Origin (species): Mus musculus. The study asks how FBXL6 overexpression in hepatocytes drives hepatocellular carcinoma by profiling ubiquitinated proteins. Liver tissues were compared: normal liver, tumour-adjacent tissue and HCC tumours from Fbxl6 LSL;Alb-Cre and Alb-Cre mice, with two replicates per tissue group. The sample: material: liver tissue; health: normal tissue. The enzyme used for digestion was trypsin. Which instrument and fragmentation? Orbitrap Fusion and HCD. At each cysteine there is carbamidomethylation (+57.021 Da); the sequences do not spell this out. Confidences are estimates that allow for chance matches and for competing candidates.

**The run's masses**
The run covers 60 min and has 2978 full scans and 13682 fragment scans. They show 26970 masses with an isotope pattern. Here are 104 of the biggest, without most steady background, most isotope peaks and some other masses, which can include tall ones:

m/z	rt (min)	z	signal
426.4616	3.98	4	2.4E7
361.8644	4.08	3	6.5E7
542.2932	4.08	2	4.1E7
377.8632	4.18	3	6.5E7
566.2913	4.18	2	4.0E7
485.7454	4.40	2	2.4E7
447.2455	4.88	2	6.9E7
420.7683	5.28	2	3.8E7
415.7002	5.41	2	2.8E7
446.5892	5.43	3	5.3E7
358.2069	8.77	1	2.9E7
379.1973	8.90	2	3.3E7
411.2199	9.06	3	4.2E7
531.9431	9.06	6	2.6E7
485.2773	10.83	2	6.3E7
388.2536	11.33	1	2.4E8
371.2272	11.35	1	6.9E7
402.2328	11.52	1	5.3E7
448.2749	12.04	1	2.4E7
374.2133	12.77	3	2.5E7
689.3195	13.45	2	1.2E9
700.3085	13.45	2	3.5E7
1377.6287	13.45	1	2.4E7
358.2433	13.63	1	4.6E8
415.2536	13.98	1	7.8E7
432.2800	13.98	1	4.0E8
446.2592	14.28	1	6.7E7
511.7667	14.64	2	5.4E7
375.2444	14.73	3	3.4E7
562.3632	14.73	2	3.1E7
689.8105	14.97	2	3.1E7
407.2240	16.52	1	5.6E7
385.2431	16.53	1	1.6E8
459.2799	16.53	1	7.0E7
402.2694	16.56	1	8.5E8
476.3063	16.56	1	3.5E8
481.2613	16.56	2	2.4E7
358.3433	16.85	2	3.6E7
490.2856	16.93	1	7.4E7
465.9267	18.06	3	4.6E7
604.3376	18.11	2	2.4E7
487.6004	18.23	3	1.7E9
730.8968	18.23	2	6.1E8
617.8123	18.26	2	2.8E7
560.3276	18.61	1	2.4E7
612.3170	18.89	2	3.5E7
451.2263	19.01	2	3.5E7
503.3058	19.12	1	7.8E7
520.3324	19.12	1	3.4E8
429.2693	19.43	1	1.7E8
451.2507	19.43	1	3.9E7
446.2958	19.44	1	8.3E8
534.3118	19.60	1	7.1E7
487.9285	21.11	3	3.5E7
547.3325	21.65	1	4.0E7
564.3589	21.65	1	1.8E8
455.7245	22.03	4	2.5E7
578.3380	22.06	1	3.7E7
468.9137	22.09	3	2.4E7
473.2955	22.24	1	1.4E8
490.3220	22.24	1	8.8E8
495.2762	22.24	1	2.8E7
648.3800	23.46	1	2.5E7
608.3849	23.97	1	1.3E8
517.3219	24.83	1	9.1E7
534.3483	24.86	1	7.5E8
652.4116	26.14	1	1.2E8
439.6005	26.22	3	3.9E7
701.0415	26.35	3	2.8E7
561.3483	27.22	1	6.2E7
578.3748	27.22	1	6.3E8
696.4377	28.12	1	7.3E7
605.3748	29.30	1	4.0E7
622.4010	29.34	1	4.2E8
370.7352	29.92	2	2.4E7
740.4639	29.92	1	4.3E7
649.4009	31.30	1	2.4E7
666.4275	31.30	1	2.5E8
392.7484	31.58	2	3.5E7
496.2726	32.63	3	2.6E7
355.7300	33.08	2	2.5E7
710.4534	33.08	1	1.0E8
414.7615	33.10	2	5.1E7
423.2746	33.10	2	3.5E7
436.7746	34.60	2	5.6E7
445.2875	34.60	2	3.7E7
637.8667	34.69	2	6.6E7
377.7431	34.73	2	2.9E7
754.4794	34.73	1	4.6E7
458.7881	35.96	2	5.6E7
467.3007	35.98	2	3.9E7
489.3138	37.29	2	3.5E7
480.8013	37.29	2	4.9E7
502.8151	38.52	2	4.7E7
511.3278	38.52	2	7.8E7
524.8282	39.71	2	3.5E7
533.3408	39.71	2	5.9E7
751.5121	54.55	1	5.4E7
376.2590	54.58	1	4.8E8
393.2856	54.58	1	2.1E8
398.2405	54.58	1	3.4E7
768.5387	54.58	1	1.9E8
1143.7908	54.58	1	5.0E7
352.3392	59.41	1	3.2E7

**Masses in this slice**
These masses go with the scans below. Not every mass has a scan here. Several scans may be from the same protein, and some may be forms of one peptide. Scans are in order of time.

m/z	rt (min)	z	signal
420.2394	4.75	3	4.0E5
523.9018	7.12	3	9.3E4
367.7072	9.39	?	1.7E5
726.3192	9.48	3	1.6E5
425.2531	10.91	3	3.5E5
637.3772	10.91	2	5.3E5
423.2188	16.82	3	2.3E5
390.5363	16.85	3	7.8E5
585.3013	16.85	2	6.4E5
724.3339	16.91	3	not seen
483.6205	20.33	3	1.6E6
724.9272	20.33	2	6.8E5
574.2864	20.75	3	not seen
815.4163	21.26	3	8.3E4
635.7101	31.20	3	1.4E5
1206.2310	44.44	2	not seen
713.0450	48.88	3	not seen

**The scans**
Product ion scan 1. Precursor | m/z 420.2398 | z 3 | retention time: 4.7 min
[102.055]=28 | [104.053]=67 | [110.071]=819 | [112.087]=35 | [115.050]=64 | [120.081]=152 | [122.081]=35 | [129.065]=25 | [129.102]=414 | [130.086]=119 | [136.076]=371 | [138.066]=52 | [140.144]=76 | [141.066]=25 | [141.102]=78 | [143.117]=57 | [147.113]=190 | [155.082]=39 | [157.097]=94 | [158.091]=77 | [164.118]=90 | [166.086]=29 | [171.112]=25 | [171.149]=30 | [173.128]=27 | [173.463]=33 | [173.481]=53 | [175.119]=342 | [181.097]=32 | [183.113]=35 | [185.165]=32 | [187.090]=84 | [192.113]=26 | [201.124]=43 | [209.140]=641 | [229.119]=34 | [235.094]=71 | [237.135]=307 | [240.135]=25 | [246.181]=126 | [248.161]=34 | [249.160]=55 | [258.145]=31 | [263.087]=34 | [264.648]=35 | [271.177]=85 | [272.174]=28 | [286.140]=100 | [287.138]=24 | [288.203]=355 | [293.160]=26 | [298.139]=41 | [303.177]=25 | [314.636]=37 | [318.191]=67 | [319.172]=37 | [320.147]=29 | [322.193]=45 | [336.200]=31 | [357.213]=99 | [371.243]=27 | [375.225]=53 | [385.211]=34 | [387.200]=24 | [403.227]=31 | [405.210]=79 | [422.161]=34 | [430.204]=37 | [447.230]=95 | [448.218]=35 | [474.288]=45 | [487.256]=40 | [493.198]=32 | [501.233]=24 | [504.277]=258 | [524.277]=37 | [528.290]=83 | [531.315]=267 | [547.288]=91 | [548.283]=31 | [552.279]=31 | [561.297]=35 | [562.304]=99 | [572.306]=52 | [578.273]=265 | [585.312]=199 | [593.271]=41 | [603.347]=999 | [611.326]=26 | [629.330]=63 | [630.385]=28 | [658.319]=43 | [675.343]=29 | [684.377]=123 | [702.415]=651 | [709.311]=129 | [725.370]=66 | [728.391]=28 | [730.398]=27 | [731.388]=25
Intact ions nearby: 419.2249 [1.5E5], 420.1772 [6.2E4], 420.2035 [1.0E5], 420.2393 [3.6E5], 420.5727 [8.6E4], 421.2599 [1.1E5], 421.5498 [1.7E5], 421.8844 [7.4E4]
Possible sequences:
  K(+114.04)KEEVGVEVK: uncertain
  KK(+114.04)EEVGVEVK: outside chance
The site of the modification is ambiguous.
From: F-box only protein 21 (Fbxo21, Q8VDH1)
Peaks accounted for (best match): 102.055 imm(E), 129.102 y1-18, 130.086 y1-17, 147.113 y1, 246.181 y2, 357.213 y3-18, 371.243 b2, 375.225 y3, 474.288 y4, 531.315 y5, 548.283 b9-17^2, 611.326 b4-18, 629.330 b4, 630.385 y6, 728.391 b5

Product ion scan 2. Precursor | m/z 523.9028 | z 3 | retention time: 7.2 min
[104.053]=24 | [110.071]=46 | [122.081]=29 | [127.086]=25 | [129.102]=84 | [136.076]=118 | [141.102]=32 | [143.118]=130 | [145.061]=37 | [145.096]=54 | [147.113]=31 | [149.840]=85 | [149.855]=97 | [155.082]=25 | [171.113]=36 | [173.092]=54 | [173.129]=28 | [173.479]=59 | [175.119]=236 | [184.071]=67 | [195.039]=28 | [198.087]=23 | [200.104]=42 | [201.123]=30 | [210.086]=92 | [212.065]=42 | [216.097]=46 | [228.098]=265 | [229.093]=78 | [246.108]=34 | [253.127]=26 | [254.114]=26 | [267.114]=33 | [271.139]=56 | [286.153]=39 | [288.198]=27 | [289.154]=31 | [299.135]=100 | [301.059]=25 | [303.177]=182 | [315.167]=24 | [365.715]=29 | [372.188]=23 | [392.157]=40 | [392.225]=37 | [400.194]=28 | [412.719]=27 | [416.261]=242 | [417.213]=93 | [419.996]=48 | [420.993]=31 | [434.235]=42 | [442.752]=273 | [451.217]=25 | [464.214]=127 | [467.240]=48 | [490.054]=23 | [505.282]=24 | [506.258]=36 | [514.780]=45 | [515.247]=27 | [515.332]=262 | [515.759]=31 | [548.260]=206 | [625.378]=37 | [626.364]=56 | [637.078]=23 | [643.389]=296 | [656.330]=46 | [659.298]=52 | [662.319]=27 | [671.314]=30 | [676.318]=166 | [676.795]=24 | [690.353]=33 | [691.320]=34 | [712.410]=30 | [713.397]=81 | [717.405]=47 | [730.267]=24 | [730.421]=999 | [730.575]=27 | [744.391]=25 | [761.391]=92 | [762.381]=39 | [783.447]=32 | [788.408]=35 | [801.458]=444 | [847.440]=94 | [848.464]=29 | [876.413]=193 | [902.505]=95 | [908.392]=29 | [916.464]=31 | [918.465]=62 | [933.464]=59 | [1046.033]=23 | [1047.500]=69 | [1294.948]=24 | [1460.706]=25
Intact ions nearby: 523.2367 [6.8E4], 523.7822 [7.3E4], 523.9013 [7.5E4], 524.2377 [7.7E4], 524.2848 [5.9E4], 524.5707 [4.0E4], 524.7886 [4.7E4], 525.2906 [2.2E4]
Possible sequences:
  NNYMEK(+114.04)QMNQR: secure
From: Flavin-containing monooxygenase 5 (Fmo5, P97872)
Peaks accounted for: 104.053 imm(M), 136.076 imm(Y), 175.119 y1, 212.065 b2-17, 229.093 b2, 286.153 y2-17, 303.177 y2, 392.157 b3, 400.194 y3-17, 451.217 y6-17^2, 515.247 y7-18^2, 548.260 y4, 659.298 y5-17, 676.318 y5, 918.465 y6, 1047.500 y7
Probably mixed in: GSTASQVLQR/2 at m/z 523.78, with 145.061 b2, 246.108 b3, 416.261 y3, 515.332 y4, 643.389 y5, 730.421 y6, 744.391 b8, 801.458 y7, 902.505 y8

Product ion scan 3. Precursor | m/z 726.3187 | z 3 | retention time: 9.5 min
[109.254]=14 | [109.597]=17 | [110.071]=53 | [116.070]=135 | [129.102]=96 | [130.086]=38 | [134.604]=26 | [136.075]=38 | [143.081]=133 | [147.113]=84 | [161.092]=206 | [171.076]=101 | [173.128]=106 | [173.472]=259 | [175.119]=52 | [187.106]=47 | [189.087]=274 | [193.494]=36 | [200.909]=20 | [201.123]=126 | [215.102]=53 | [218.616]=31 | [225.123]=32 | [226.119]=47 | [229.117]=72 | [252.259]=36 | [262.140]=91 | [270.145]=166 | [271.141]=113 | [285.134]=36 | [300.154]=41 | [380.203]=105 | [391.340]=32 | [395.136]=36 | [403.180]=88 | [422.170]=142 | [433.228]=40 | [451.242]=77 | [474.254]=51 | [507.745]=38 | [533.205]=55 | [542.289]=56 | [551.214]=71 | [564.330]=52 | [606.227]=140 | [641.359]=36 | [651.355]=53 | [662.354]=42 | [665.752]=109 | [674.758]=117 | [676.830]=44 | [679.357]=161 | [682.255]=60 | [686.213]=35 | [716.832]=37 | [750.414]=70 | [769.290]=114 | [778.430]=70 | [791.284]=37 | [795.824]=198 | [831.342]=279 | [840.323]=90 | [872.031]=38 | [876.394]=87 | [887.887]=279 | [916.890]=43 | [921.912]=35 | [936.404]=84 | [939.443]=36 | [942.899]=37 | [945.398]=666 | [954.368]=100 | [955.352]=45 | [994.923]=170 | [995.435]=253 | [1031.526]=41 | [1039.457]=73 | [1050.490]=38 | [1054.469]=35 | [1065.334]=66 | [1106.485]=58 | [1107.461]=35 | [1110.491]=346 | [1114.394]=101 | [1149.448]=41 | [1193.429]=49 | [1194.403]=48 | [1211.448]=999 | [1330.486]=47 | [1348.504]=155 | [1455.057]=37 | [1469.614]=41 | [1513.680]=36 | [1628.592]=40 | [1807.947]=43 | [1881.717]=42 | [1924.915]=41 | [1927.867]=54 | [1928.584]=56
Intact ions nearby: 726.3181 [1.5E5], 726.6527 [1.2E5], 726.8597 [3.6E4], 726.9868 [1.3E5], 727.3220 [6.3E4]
Possible sequences:
  STVDLAK(+114.04)HPCNASMECDK: secure
From: Zinc finger protein 330 (Znf330, Q922H9)
Peaks accounted for: 110.071 imm(H), 129.102 y1-18, 130.086 y1-17, 147.113 y1, 161.092 a2, 171.076 b2-18, 173.128 int. TV-28, 187.106 int. VD-28, 189.087 b2, 201.123 int. TV, 215.102 int. VD, 229.117 int. DL, 262.140 y2, 270.145 b3-18, 300.154 int. DLA, 380.203 int. K(+114.04)H, 403.180 b4, 422.170 y3, 451.242 int. AK(+114.04)H, 533.205 y4-18, 551.214 y4, 606.227 y10^2, 665.752 y11-18^2, 674.758 y11^2, 682.255 y5, 769.290 y6, 795.824 y12^2, 831.342 y13^2, 840.323 y7, 887.887 y14^2, 936.404 y15-18^2, 945.398 y15^2, 954.368 y8, 994.923 y16^2, 1114.394 y9, 1193.429 y10-18, 1211.448 y10, 1330.486 y11-18, 1348.504 y11

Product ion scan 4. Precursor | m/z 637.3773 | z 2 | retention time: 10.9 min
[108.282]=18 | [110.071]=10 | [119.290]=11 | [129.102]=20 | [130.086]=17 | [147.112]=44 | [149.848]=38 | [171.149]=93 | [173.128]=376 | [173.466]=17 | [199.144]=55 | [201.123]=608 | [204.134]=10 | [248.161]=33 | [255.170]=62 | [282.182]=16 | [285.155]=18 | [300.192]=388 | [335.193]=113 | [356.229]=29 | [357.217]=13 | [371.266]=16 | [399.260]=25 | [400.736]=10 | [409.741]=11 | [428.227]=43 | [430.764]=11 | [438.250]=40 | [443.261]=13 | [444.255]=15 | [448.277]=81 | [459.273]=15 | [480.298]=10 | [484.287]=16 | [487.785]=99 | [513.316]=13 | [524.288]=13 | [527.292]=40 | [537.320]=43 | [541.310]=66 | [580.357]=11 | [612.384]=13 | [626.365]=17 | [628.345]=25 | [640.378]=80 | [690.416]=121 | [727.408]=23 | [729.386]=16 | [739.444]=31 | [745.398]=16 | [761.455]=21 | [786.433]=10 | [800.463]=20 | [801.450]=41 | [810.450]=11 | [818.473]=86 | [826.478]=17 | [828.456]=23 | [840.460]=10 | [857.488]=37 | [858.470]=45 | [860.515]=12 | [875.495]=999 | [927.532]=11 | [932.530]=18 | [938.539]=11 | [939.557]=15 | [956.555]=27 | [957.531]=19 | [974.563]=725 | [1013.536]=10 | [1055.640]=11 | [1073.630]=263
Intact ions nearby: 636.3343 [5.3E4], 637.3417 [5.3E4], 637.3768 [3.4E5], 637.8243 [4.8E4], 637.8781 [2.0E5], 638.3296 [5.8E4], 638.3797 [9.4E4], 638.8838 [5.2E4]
Possible sequences:
  SLVVGQK(+114.04)ISTK: secure
From: Protein-glutamine gamma-glutamyltransferase 2 (Tgm2, P21981)
Peaks accounted for: 129.102 y1-18, 130.086 y1-17, 147.112 y1, 171.149 int. VV-28, 173.128 a2, 199.144 int. VV, 201.123 b2, 248.161 y2, 282.182 b3-18, 285.155 int. VGQ, 300.192 b3, 335.193 y3, 356.229 int. K(+114.04)I, 371.266 a4, 399.260 b4, 400.736 y6-18^2, 409.741 y6^2, 428.227 int. GQK(+114.04), 438.250 y7^2, 443.261 int. K(+114.04)IS, 448.277 y4, 484.287 int. QK(+114.04)I, 487.785 y8^2, 527.292 int. VGQK(+114.04), 537.320 y9^2, 541.310 int. GQK(+114.04)I, 690.416 y5, 800.463 y6-18, 801.450 y6-17, 818.473 y6, 826.478 b7, 857.488 y7-18, 858.470 y7-17, 875.495 y7, 939.557 b8, 956.555 y8-18, 957.531 y8-17, 974.563 y8, 1073.630 y9

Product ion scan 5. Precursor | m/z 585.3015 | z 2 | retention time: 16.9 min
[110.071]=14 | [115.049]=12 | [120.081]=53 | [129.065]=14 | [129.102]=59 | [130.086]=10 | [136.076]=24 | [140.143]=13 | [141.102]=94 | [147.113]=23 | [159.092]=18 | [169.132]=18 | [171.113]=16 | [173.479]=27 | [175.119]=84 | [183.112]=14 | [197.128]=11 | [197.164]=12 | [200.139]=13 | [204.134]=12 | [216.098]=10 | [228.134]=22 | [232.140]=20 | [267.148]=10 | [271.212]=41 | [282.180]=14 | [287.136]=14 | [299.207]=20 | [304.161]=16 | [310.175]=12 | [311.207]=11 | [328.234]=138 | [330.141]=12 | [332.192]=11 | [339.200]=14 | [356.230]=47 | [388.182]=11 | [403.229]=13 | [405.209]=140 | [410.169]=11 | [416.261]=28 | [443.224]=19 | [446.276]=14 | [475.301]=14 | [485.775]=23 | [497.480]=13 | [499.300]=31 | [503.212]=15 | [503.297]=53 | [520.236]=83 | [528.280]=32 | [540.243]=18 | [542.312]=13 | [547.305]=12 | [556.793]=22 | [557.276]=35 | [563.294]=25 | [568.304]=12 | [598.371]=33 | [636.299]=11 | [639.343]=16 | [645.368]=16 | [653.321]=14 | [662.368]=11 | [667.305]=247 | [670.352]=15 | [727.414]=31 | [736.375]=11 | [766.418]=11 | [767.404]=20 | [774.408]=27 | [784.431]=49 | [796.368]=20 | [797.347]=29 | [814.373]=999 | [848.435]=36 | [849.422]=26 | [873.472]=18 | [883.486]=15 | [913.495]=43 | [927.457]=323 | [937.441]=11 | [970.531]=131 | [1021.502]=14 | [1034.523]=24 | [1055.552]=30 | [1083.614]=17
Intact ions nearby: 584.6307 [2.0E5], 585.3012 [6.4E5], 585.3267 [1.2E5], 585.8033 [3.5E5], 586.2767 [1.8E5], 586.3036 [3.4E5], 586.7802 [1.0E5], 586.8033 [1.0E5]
Possible sequences:
  K(+114.04)LFFDTER: secure
From: 5-hydroxyisourate hydrolase (Urah, Q9CRB3)
Peaks accounted for: 120.081 imm(F), 175.119 y1, 287.136 y2-17, 304.161 y2, 328.234 a2, 339.200 b2-17, 356.230 b2, 388.182 y3-17, 405.209 y3, 410.169 int. FFD, 475.301 a3, 503.212 y4-17, 503.297 b3, 520.236 y4, 667.305 y5, 796.368 y6-18, 797.347 y6-17, 814.373 y6, 848.435 b6-18, 849.422 b6-17, 927.457 y7

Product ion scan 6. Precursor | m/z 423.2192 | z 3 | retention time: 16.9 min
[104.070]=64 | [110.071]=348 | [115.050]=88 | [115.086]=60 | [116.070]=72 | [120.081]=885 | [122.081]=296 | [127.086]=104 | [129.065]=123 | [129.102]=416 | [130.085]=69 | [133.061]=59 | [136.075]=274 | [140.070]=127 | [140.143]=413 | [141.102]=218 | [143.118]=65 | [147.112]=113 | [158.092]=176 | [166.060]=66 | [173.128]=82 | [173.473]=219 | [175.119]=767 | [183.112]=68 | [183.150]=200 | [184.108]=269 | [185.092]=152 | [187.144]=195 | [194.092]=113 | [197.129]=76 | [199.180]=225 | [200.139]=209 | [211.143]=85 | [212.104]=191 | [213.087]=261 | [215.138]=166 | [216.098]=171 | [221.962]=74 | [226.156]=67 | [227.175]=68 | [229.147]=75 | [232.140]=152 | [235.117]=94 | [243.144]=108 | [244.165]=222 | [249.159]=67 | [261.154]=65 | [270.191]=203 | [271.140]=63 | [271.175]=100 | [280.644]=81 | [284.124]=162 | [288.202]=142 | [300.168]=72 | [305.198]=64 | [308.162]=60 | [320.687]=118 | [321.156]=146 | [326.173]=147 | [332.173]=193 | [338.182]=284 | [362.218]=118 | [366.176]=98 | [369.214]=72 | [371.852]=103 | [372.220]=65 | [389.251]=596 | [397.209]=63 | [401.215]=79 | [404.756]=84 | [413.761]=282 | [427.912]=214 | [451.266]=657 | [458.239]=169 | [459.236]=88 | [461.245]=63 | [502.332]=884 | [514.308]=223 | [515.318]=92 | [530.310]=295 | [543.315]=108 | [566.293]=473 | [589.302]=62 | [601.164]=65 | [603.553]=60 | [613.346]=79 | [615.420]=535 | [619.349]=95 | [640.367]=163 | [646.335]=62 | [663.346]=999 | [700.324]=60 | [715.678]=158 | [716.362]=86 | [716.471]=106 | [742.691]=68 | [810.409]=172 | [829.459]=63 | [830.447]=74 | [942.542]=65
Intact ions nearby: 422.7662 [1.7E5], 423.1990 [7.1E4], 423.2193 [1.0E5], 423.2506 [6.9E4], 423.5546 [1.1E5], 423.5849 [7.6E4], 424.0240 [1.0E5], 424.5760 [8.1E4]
Possible sequences:
  TNK(+114.04)FPDLYR: secure
From: ATP-binding cassette sub-family A member 9 (Abca9, Q8K449) (or a close relative)
Peaks accounted for: 120.081 imm(F), 136.075 imm(Y), 158.092 y1-17, 175.119 y1, 216.098 b2, 321.156 y2-17, 326.173 int. PDL, 332.173 y5^2, 338.182 y2, 451.266 y3, 458.239 b3, 566.293 y4, 663.346 y5, 810.409 y6

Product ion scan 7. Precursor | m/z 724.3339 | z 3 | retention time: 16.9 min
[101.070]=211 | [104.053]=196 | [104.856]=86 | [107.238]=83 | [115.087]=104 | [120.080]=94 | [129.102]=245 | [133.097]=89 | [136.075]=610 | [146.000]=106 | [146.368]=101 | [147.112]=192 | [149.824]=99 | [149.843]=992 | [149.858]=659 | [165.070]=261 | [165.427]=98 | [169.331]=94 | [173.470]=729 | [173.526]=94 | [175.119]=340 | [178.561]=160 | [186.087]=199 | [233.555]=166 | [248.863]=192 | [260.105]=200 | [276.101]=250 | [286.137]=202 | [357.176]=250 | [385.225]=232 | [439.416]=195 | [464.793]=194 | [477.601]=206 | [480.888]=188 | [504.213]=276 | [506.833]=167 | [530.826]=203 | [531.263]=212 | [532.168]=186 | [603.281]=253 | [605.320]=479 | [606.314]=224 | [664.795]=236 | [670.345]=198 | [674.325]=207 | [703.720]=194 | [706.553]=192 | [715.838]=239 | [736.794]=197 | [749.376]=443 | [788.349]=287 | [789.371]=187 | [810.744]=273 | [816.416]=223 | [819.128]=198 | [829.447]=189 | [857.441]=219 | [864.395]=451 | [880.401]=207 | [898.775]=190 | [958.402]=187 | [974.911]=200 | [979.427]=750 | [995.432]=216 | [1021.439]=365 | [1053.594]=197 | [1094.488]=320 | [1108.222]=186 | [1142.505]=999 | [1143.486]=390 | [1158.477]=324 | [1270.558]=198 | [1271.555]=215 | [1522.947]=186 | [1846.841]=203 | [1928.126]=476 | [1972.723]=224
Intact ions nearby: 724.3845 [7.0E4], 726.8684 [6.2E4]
Possible sequences:
  M(+15.99)QEVVANLQYDDGSGMK(+114.04)R: secure
From: DNA damage-binding protein 1 (Ddb1, Q3U1J4)
Peaks accounted for: 101.070 imm(Q), 104.053 imm(M), 136.075 imm(Y), 175.119 y1, 276.101 b2, 357.176 int. QEV, 504.213 b4, 531.263 y3-17, 603.281 b5, 605.320 y4, 674.325 b6, 749.376 y6, 788.349 b7, 864.395 y7, 979.427 y8, 1142.505 y9, 1270.558 y10, 1271.555 y10+i

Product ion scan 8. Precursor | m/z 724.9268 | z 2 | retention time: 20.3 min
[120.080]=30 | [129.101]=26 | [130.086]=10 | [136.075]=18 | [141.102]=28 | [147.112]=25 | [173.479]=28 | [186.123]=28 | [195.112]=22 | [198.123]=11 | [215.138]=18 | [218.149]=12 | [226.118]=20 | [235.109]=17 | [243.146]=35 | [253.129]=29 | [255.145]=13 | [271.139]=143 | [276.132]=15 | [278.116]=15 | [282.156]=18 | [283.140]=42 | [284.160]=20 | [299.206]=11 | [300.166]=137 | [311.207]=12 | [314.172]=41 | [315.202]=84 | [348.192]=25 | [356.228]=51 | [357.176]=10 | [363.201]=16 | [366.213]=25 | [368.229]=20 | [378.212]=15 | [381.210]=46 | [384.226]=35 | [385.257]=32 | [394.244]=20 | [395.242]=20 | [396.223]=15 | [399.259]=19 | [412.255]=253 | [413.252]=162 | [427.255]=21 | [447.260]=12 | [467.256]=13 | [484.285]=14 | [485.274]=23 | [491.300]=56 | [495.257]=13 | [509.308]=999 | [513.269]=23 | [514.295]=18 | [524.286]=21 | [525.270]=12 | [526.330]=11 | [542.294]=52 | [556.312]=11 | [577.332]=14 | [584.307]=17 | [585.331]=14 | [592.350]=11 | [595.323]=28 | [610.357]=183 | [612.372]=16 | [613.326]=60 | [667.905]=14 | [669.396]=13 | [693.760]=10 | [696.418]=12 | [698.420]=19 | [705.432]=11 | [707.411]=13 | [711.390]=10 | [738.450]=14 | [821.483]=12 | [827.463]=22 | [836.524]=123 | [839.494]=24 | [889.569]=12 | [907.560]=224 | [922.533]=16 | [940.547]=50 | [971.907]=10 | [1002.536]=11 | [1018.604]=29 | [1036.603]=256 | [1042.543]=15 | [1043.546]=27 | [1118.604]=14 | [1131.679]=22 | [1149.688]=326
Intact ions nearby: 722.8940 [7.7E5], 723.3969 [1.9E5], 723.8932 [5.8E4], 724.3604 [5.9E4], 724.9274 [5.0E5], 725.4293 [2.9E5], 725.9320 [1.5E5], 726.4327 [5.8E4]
Possible sequences:
  GK(+114.04)LEAIITPPPAK: secure
From: Core histone macro-H2A.1 (Macroh2a1, Q9QZQ8)
Peaks accounted for: 129.101 y1-18, 130.086 y1-17, 147.112 y1, 195.112 int. PP, 215.138 int. IT, 218.149 y2, 282.156 b2-18, 283.140 b2-17, 300.166 b2, 314.172 int. LEA, 315.202 y3, 356.228 int. K(+114.04)L, 363.201 int. PPPA, 385.257 a3, 394.244 y4-18, 395.242 b3-18, 396.223 b3-17, 399.259 int. AIIT, 412.255 y4, 413.252 b3, 427.255 int. LEAI, 485.274 int. K(+114.04)LE, 509.308 y5, 514.295 a4, 524.286 b4-18, 525.270 b4-17, 542.294 b4, 556.312 int. K(+114.04)LEA, 585.331 a5, 592.350 y6-18, 595.323 b5-18, 610.357 y6, 613.326 b5, 696.418 y12^2, 705.432 y7-18, 821.483 b7-18, 836.524 y8, 839.494 b7, 907.560 y9, 922.533 b8-18, 940.547 b8, 1036.603 y10, 1131.679 y11-18, 1149.688 y11

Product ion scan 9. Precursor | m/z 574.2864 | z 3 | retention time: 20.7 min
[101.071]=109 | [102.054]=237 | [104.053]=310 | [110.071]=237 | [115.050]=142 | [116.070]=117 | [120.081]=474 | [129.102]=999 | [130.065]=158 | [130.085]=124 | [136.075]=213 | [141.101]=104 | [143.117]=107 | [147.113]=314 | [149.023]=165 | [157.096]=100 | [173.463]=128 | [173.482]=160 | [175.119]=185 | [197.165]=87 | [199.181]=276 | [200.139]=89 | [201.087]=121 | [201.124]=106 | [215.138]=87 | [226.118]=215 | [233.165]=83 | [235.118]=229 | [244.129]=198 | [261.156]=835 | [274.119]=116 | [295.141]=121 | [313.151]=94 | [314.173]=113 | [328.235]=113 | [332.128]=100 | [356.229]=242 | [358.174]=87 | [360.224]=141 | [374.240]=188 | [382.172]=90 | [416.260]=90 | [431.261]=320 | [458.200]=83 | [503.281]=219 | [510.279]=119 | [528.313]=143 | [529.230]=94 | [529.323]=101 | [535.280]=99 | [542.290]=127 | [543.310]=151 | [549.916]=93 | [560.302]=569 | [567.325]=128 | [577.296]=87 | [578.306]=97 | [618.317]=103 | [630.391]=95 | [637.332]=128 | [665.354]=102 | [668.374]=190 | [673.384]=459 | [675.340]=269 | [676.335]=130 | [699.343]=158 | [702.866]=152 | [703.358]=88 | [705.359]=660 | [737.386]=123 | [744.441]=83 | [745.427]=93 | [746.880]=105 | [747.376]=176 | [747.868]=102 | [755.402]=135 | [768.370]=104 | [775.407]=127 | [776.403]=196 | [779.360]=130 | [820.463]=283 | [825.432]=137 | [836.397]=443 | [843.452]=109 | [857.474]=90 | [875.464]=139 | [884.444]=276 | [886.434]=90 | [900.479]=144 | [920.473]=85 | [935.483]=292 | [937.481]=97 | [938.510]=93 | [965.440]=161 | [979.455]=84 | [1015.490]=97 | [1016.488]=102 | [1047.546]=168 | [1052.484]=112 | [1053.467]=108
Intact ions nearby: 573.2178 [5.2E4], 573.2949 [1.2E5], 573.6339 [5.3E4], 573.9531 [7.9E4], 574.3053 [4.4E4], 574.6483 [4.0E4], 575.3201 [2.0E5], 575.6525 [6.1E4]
Possible sequences:
  K(+114.04)LPSQSEMMAEINK via the M+1 peak: secure
From: Flavin-containing monooxygenase 5 (Fmo5, P97872)
Peaks accounted for: 101.071 imm(Q), 102.054 imm(E), 104.053 imm(M), 129.102 y1-18, 130.085 y1-17, 147.113 y1, 244.129 y2-17, 261.156 y2, 295.141 int. PSQ-18, 313.151 int. PSQ, 314.173 int. AEI, 328.235 a2, 332.128 int. MAE, 356.229 b2, 374.240 y3, 503.281 y4, 668.374 b5, 705.359 y6, 737.386 b6-18, 755.402 b6, 836.397 y7, 884.444 b7, 965.440 y8, 1015.490 b8, 1016.488 b8+i, 1052.484 y9

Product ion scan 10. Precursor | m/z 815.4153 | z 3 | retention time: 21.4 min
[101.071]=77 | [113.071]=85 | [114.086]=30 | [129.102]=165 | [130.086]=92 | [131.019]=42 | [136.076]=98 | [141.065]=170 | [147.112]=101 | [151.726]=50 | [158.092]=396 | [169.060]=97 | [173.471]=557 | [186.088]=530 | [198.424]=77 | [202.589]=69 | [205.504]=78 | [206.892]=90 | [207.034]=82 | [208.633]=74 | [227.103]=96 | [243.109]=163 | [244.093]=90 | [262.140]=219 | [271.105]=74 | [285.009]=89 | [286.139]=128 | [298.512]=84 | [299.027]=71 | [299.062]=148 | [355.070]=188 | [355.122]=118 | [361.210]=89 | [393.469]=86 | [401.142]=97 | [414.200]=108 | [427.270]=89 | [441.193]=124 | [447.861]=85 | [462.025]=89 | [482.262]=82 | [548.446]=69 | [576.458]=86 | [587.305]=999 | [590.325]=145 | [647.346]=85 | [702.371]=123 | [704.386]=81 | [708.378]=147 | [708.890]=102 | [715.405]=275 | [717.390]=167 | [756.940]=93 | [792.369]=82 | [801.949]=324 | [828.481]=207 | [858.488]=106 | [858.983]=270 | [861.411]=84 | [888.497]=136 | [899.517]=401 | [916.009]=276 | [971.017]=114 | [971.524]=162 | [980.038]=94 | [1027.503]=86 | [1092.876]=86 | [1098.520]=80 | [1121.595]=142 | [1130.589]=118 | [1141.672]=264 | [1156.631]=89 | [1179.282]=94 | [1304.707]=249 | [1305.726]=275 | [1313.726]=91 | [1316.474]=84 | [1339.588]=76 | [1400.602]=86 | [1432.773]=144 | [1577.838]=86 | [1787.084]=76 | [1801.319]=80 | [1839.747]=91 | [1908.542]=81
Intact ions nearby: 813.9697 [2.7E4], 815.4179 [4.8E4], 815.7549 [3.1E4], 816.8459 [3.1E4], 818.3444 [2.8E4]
Possible sequences:
  NAGNEQDLGIQYK(+114.04)ALKPEVDK: secure
From: Catenin alpha-1 (Ctnna1, P26231)
Peaks accounted for: 101.071 imm(Q), 129.102 y1-18, 130.086 y1-17, 136.076 imm(Y), 147.112 y1, 158.092 a2, 169.060 b2-17, 186.088 b2, 227.103 int. PE, 243.109 b3, 244.093 int. NE, 262.140 y2, 286.139 int. DLG, 361.210 y3, 414.200 int. QDLG, 587.305 y5, 708.378 y11-17^2, 715.405 y6, 801.949 y13^2, 828.481 y7, 858.488 y14^2, 899.517 y8, 916.009 y15^2, 971.017 y16-18^2, 971.524 y16-17^2, 980.038 y16^2, 1141.672 y9, 1304.707 y10, 1432.773 y11

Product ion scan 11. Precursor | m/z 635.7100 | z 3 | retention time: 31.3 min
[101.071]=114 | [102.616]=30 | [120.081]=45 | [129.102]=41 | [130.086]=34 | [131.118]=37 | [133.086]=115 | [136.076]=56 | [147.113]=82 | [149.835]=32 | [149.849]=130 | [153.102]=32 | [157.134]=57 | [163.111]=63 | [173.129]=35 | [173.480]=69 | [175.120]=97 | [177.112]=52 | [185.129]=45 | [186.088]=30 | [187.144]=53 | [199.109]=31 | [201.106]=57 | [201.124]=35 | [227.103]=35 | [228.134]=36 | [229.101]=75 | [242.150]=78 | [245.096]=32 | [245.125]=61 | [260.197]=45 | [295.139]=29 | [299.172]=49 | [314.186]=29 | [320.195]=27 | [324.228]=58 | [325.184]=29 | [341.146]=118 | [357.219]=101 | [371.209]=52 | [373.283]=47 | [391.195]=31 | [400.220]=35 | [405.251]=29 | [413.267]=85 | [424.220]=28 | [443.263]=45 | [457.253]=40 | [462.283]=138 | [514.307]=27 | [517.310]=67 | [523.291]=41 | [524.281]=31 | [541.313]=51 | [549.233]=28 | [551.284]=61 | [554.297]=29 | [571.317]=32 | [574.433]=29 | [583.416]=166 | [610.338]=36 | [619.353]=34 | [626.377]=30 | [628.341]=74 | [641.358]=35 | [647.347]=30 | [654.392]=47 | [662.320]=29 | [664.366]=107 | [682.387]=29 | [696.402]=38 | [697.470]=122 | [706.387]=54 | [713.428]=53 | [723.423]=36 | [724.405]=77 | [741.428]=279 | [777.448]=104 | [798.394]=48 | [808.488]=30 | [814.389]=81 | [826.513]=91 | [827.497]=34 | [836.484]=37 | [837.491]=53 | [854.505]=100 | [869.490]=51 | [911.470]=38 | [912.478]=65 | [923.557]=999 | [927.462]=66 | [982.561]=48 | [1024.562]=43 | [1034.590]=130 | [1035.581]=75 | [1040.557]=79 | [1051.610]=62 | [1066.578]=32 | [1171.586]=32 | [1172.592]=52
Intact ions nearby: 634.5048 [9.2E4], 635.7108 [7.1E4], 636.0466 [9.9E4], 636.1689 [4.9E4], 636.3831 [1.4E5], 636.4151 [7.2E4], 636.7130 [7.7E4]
Possible sequences:
  LSK(+114.04)QGLLQPENPLLLK: secure
From: Cytochrome P450 3A13 (Cyp3a13, Q64464)
Peaks accounted for: 101.071 imm(Q), 129.102 y1-18, 130.086 y1-17, 147.113 y1, 173.129 a2, 186.088 int. QG, 187.144 y3^2, 199.109 int. PE-28, 201.124 b2, 227.103 int. PE, 242.150 int. LQ, 260.197 y2, 299.172 int. QGL, 324.228 int. PLL, 341.146 int. PEN, 371.209 b6^2, 373.283 y3, 443.263 b3, 462.283 y8^2, 517.310 y9-18^2, 541.313 int. K(+114.04)QGL, 551.284 int. PENPL, 554.297 b4-17, 571.317 b4, 583.416 y5, 610.338 b5-18, 628.341 b5, 664.366 int. PENPLL, 697.470 y6, 713.428 a6, 723.423 b6-18, 724.405 b6-17, 741.428 b6, 808.488 y7-18, 826.513 y7, 836.484 b7-18, 837.491 b7-17, 854.505 b7, 923.557 y8, 982.561 b8, 1034.590 y9-17, 1051.610 y9

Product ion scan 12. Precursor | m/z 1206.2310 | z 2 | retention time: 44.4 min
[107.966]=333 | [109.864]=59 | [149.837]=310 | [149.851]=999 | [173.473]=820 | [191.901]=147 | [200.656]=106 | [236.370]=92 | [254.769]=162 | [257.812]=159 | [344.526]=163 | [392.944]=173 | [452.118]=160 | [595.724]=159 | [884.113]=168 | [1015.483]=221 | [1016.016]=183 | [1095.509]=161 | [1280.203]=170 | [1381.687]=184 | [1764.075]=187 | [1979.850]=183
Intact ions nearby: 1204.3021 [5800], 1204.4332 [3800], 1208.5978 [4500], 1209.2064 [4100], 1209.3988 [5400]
Possible sequences: no reliable match

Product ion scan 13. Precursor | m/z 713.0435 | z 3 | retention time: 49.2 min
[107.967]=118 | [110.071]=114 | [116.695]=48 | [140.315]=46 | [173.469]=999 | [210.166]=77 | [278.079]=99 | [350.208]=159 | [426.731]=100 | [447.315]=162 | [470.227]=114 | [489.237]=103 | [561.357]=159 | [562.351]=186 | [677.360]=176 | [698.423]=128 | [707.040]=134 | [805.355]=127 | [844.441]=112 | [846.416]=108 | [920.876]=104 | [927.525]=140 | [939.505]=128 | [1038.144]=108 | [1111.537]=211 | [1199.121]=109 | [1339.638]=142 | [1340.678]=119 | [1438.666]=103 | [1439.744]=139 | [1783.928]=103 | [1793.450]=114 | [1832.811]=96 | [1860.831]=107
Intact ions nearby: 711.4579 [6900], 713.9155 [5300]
Possible sequences: unidentified

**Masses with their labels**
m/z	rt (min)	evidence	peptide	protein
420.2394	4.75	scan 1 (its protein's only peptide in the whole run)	K(+114.04)KEEVGVEVK (site uncertain)	Fbxo21 (rests on one peptide)
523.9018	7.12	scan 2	NNYMEK(+114.04)QMNQR	Fmo5
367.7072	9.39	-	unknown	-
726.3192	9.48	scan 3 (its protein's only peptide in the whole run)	STVDLAK(+114.04)HPCNASMECDK	Znf330 (rests on one peptide)
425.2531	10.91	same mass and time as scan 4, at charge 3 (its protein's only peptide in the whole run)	SLVVGQK(+114.04)ISTK	Tgm2 (rests on one peptide)
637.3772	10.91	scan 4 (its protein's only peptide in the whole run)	SLVVGQK(+114.04)ISTK	Tgm2 (rests on one peptide)
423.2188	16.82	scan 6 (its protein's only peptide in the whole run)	TNK(+114.04)FPDLYR	Abca9 (or a close relative) (rests on one peptide)
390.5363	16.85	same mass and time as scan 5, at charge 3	K(+114.04)LFFDTER	Urah
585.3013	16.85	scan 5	K(+114.04)LFFDTER	Urah
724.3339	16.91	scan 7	M(+15.99)QEVVANLQYDDGSGMK(+114.04)R	Ddb1
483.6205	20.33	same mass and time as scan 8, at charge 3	GK(+114.04)LEAIITPPPAK	Macroh2a1
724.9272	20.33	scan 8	GK(+114.04)LEAIITPPPAK	Macroh2a1
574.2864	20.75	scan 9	K(+114.04)LPSQSEMMAEINK via the M+1 peak	Fmo5
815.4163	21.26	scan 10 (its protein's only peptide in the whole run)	NAGNEQDLGIQYK(+114.04)ALKPEVDK	Ctnna1 (rests on one peptide)
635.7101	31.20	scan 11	LSK(+114.04)QGLLQPENPLLLK	Cyp3a13
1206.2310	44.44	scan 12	unknown	-
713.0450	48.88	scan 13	unknown	-

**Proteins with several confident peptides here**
- Scans 2 and 9: 2 peptides of Flavin-containing monooxygenase 5 (Fmo5, P97872). These scans cover residues 254-264 and 398-411 of its 533 residues.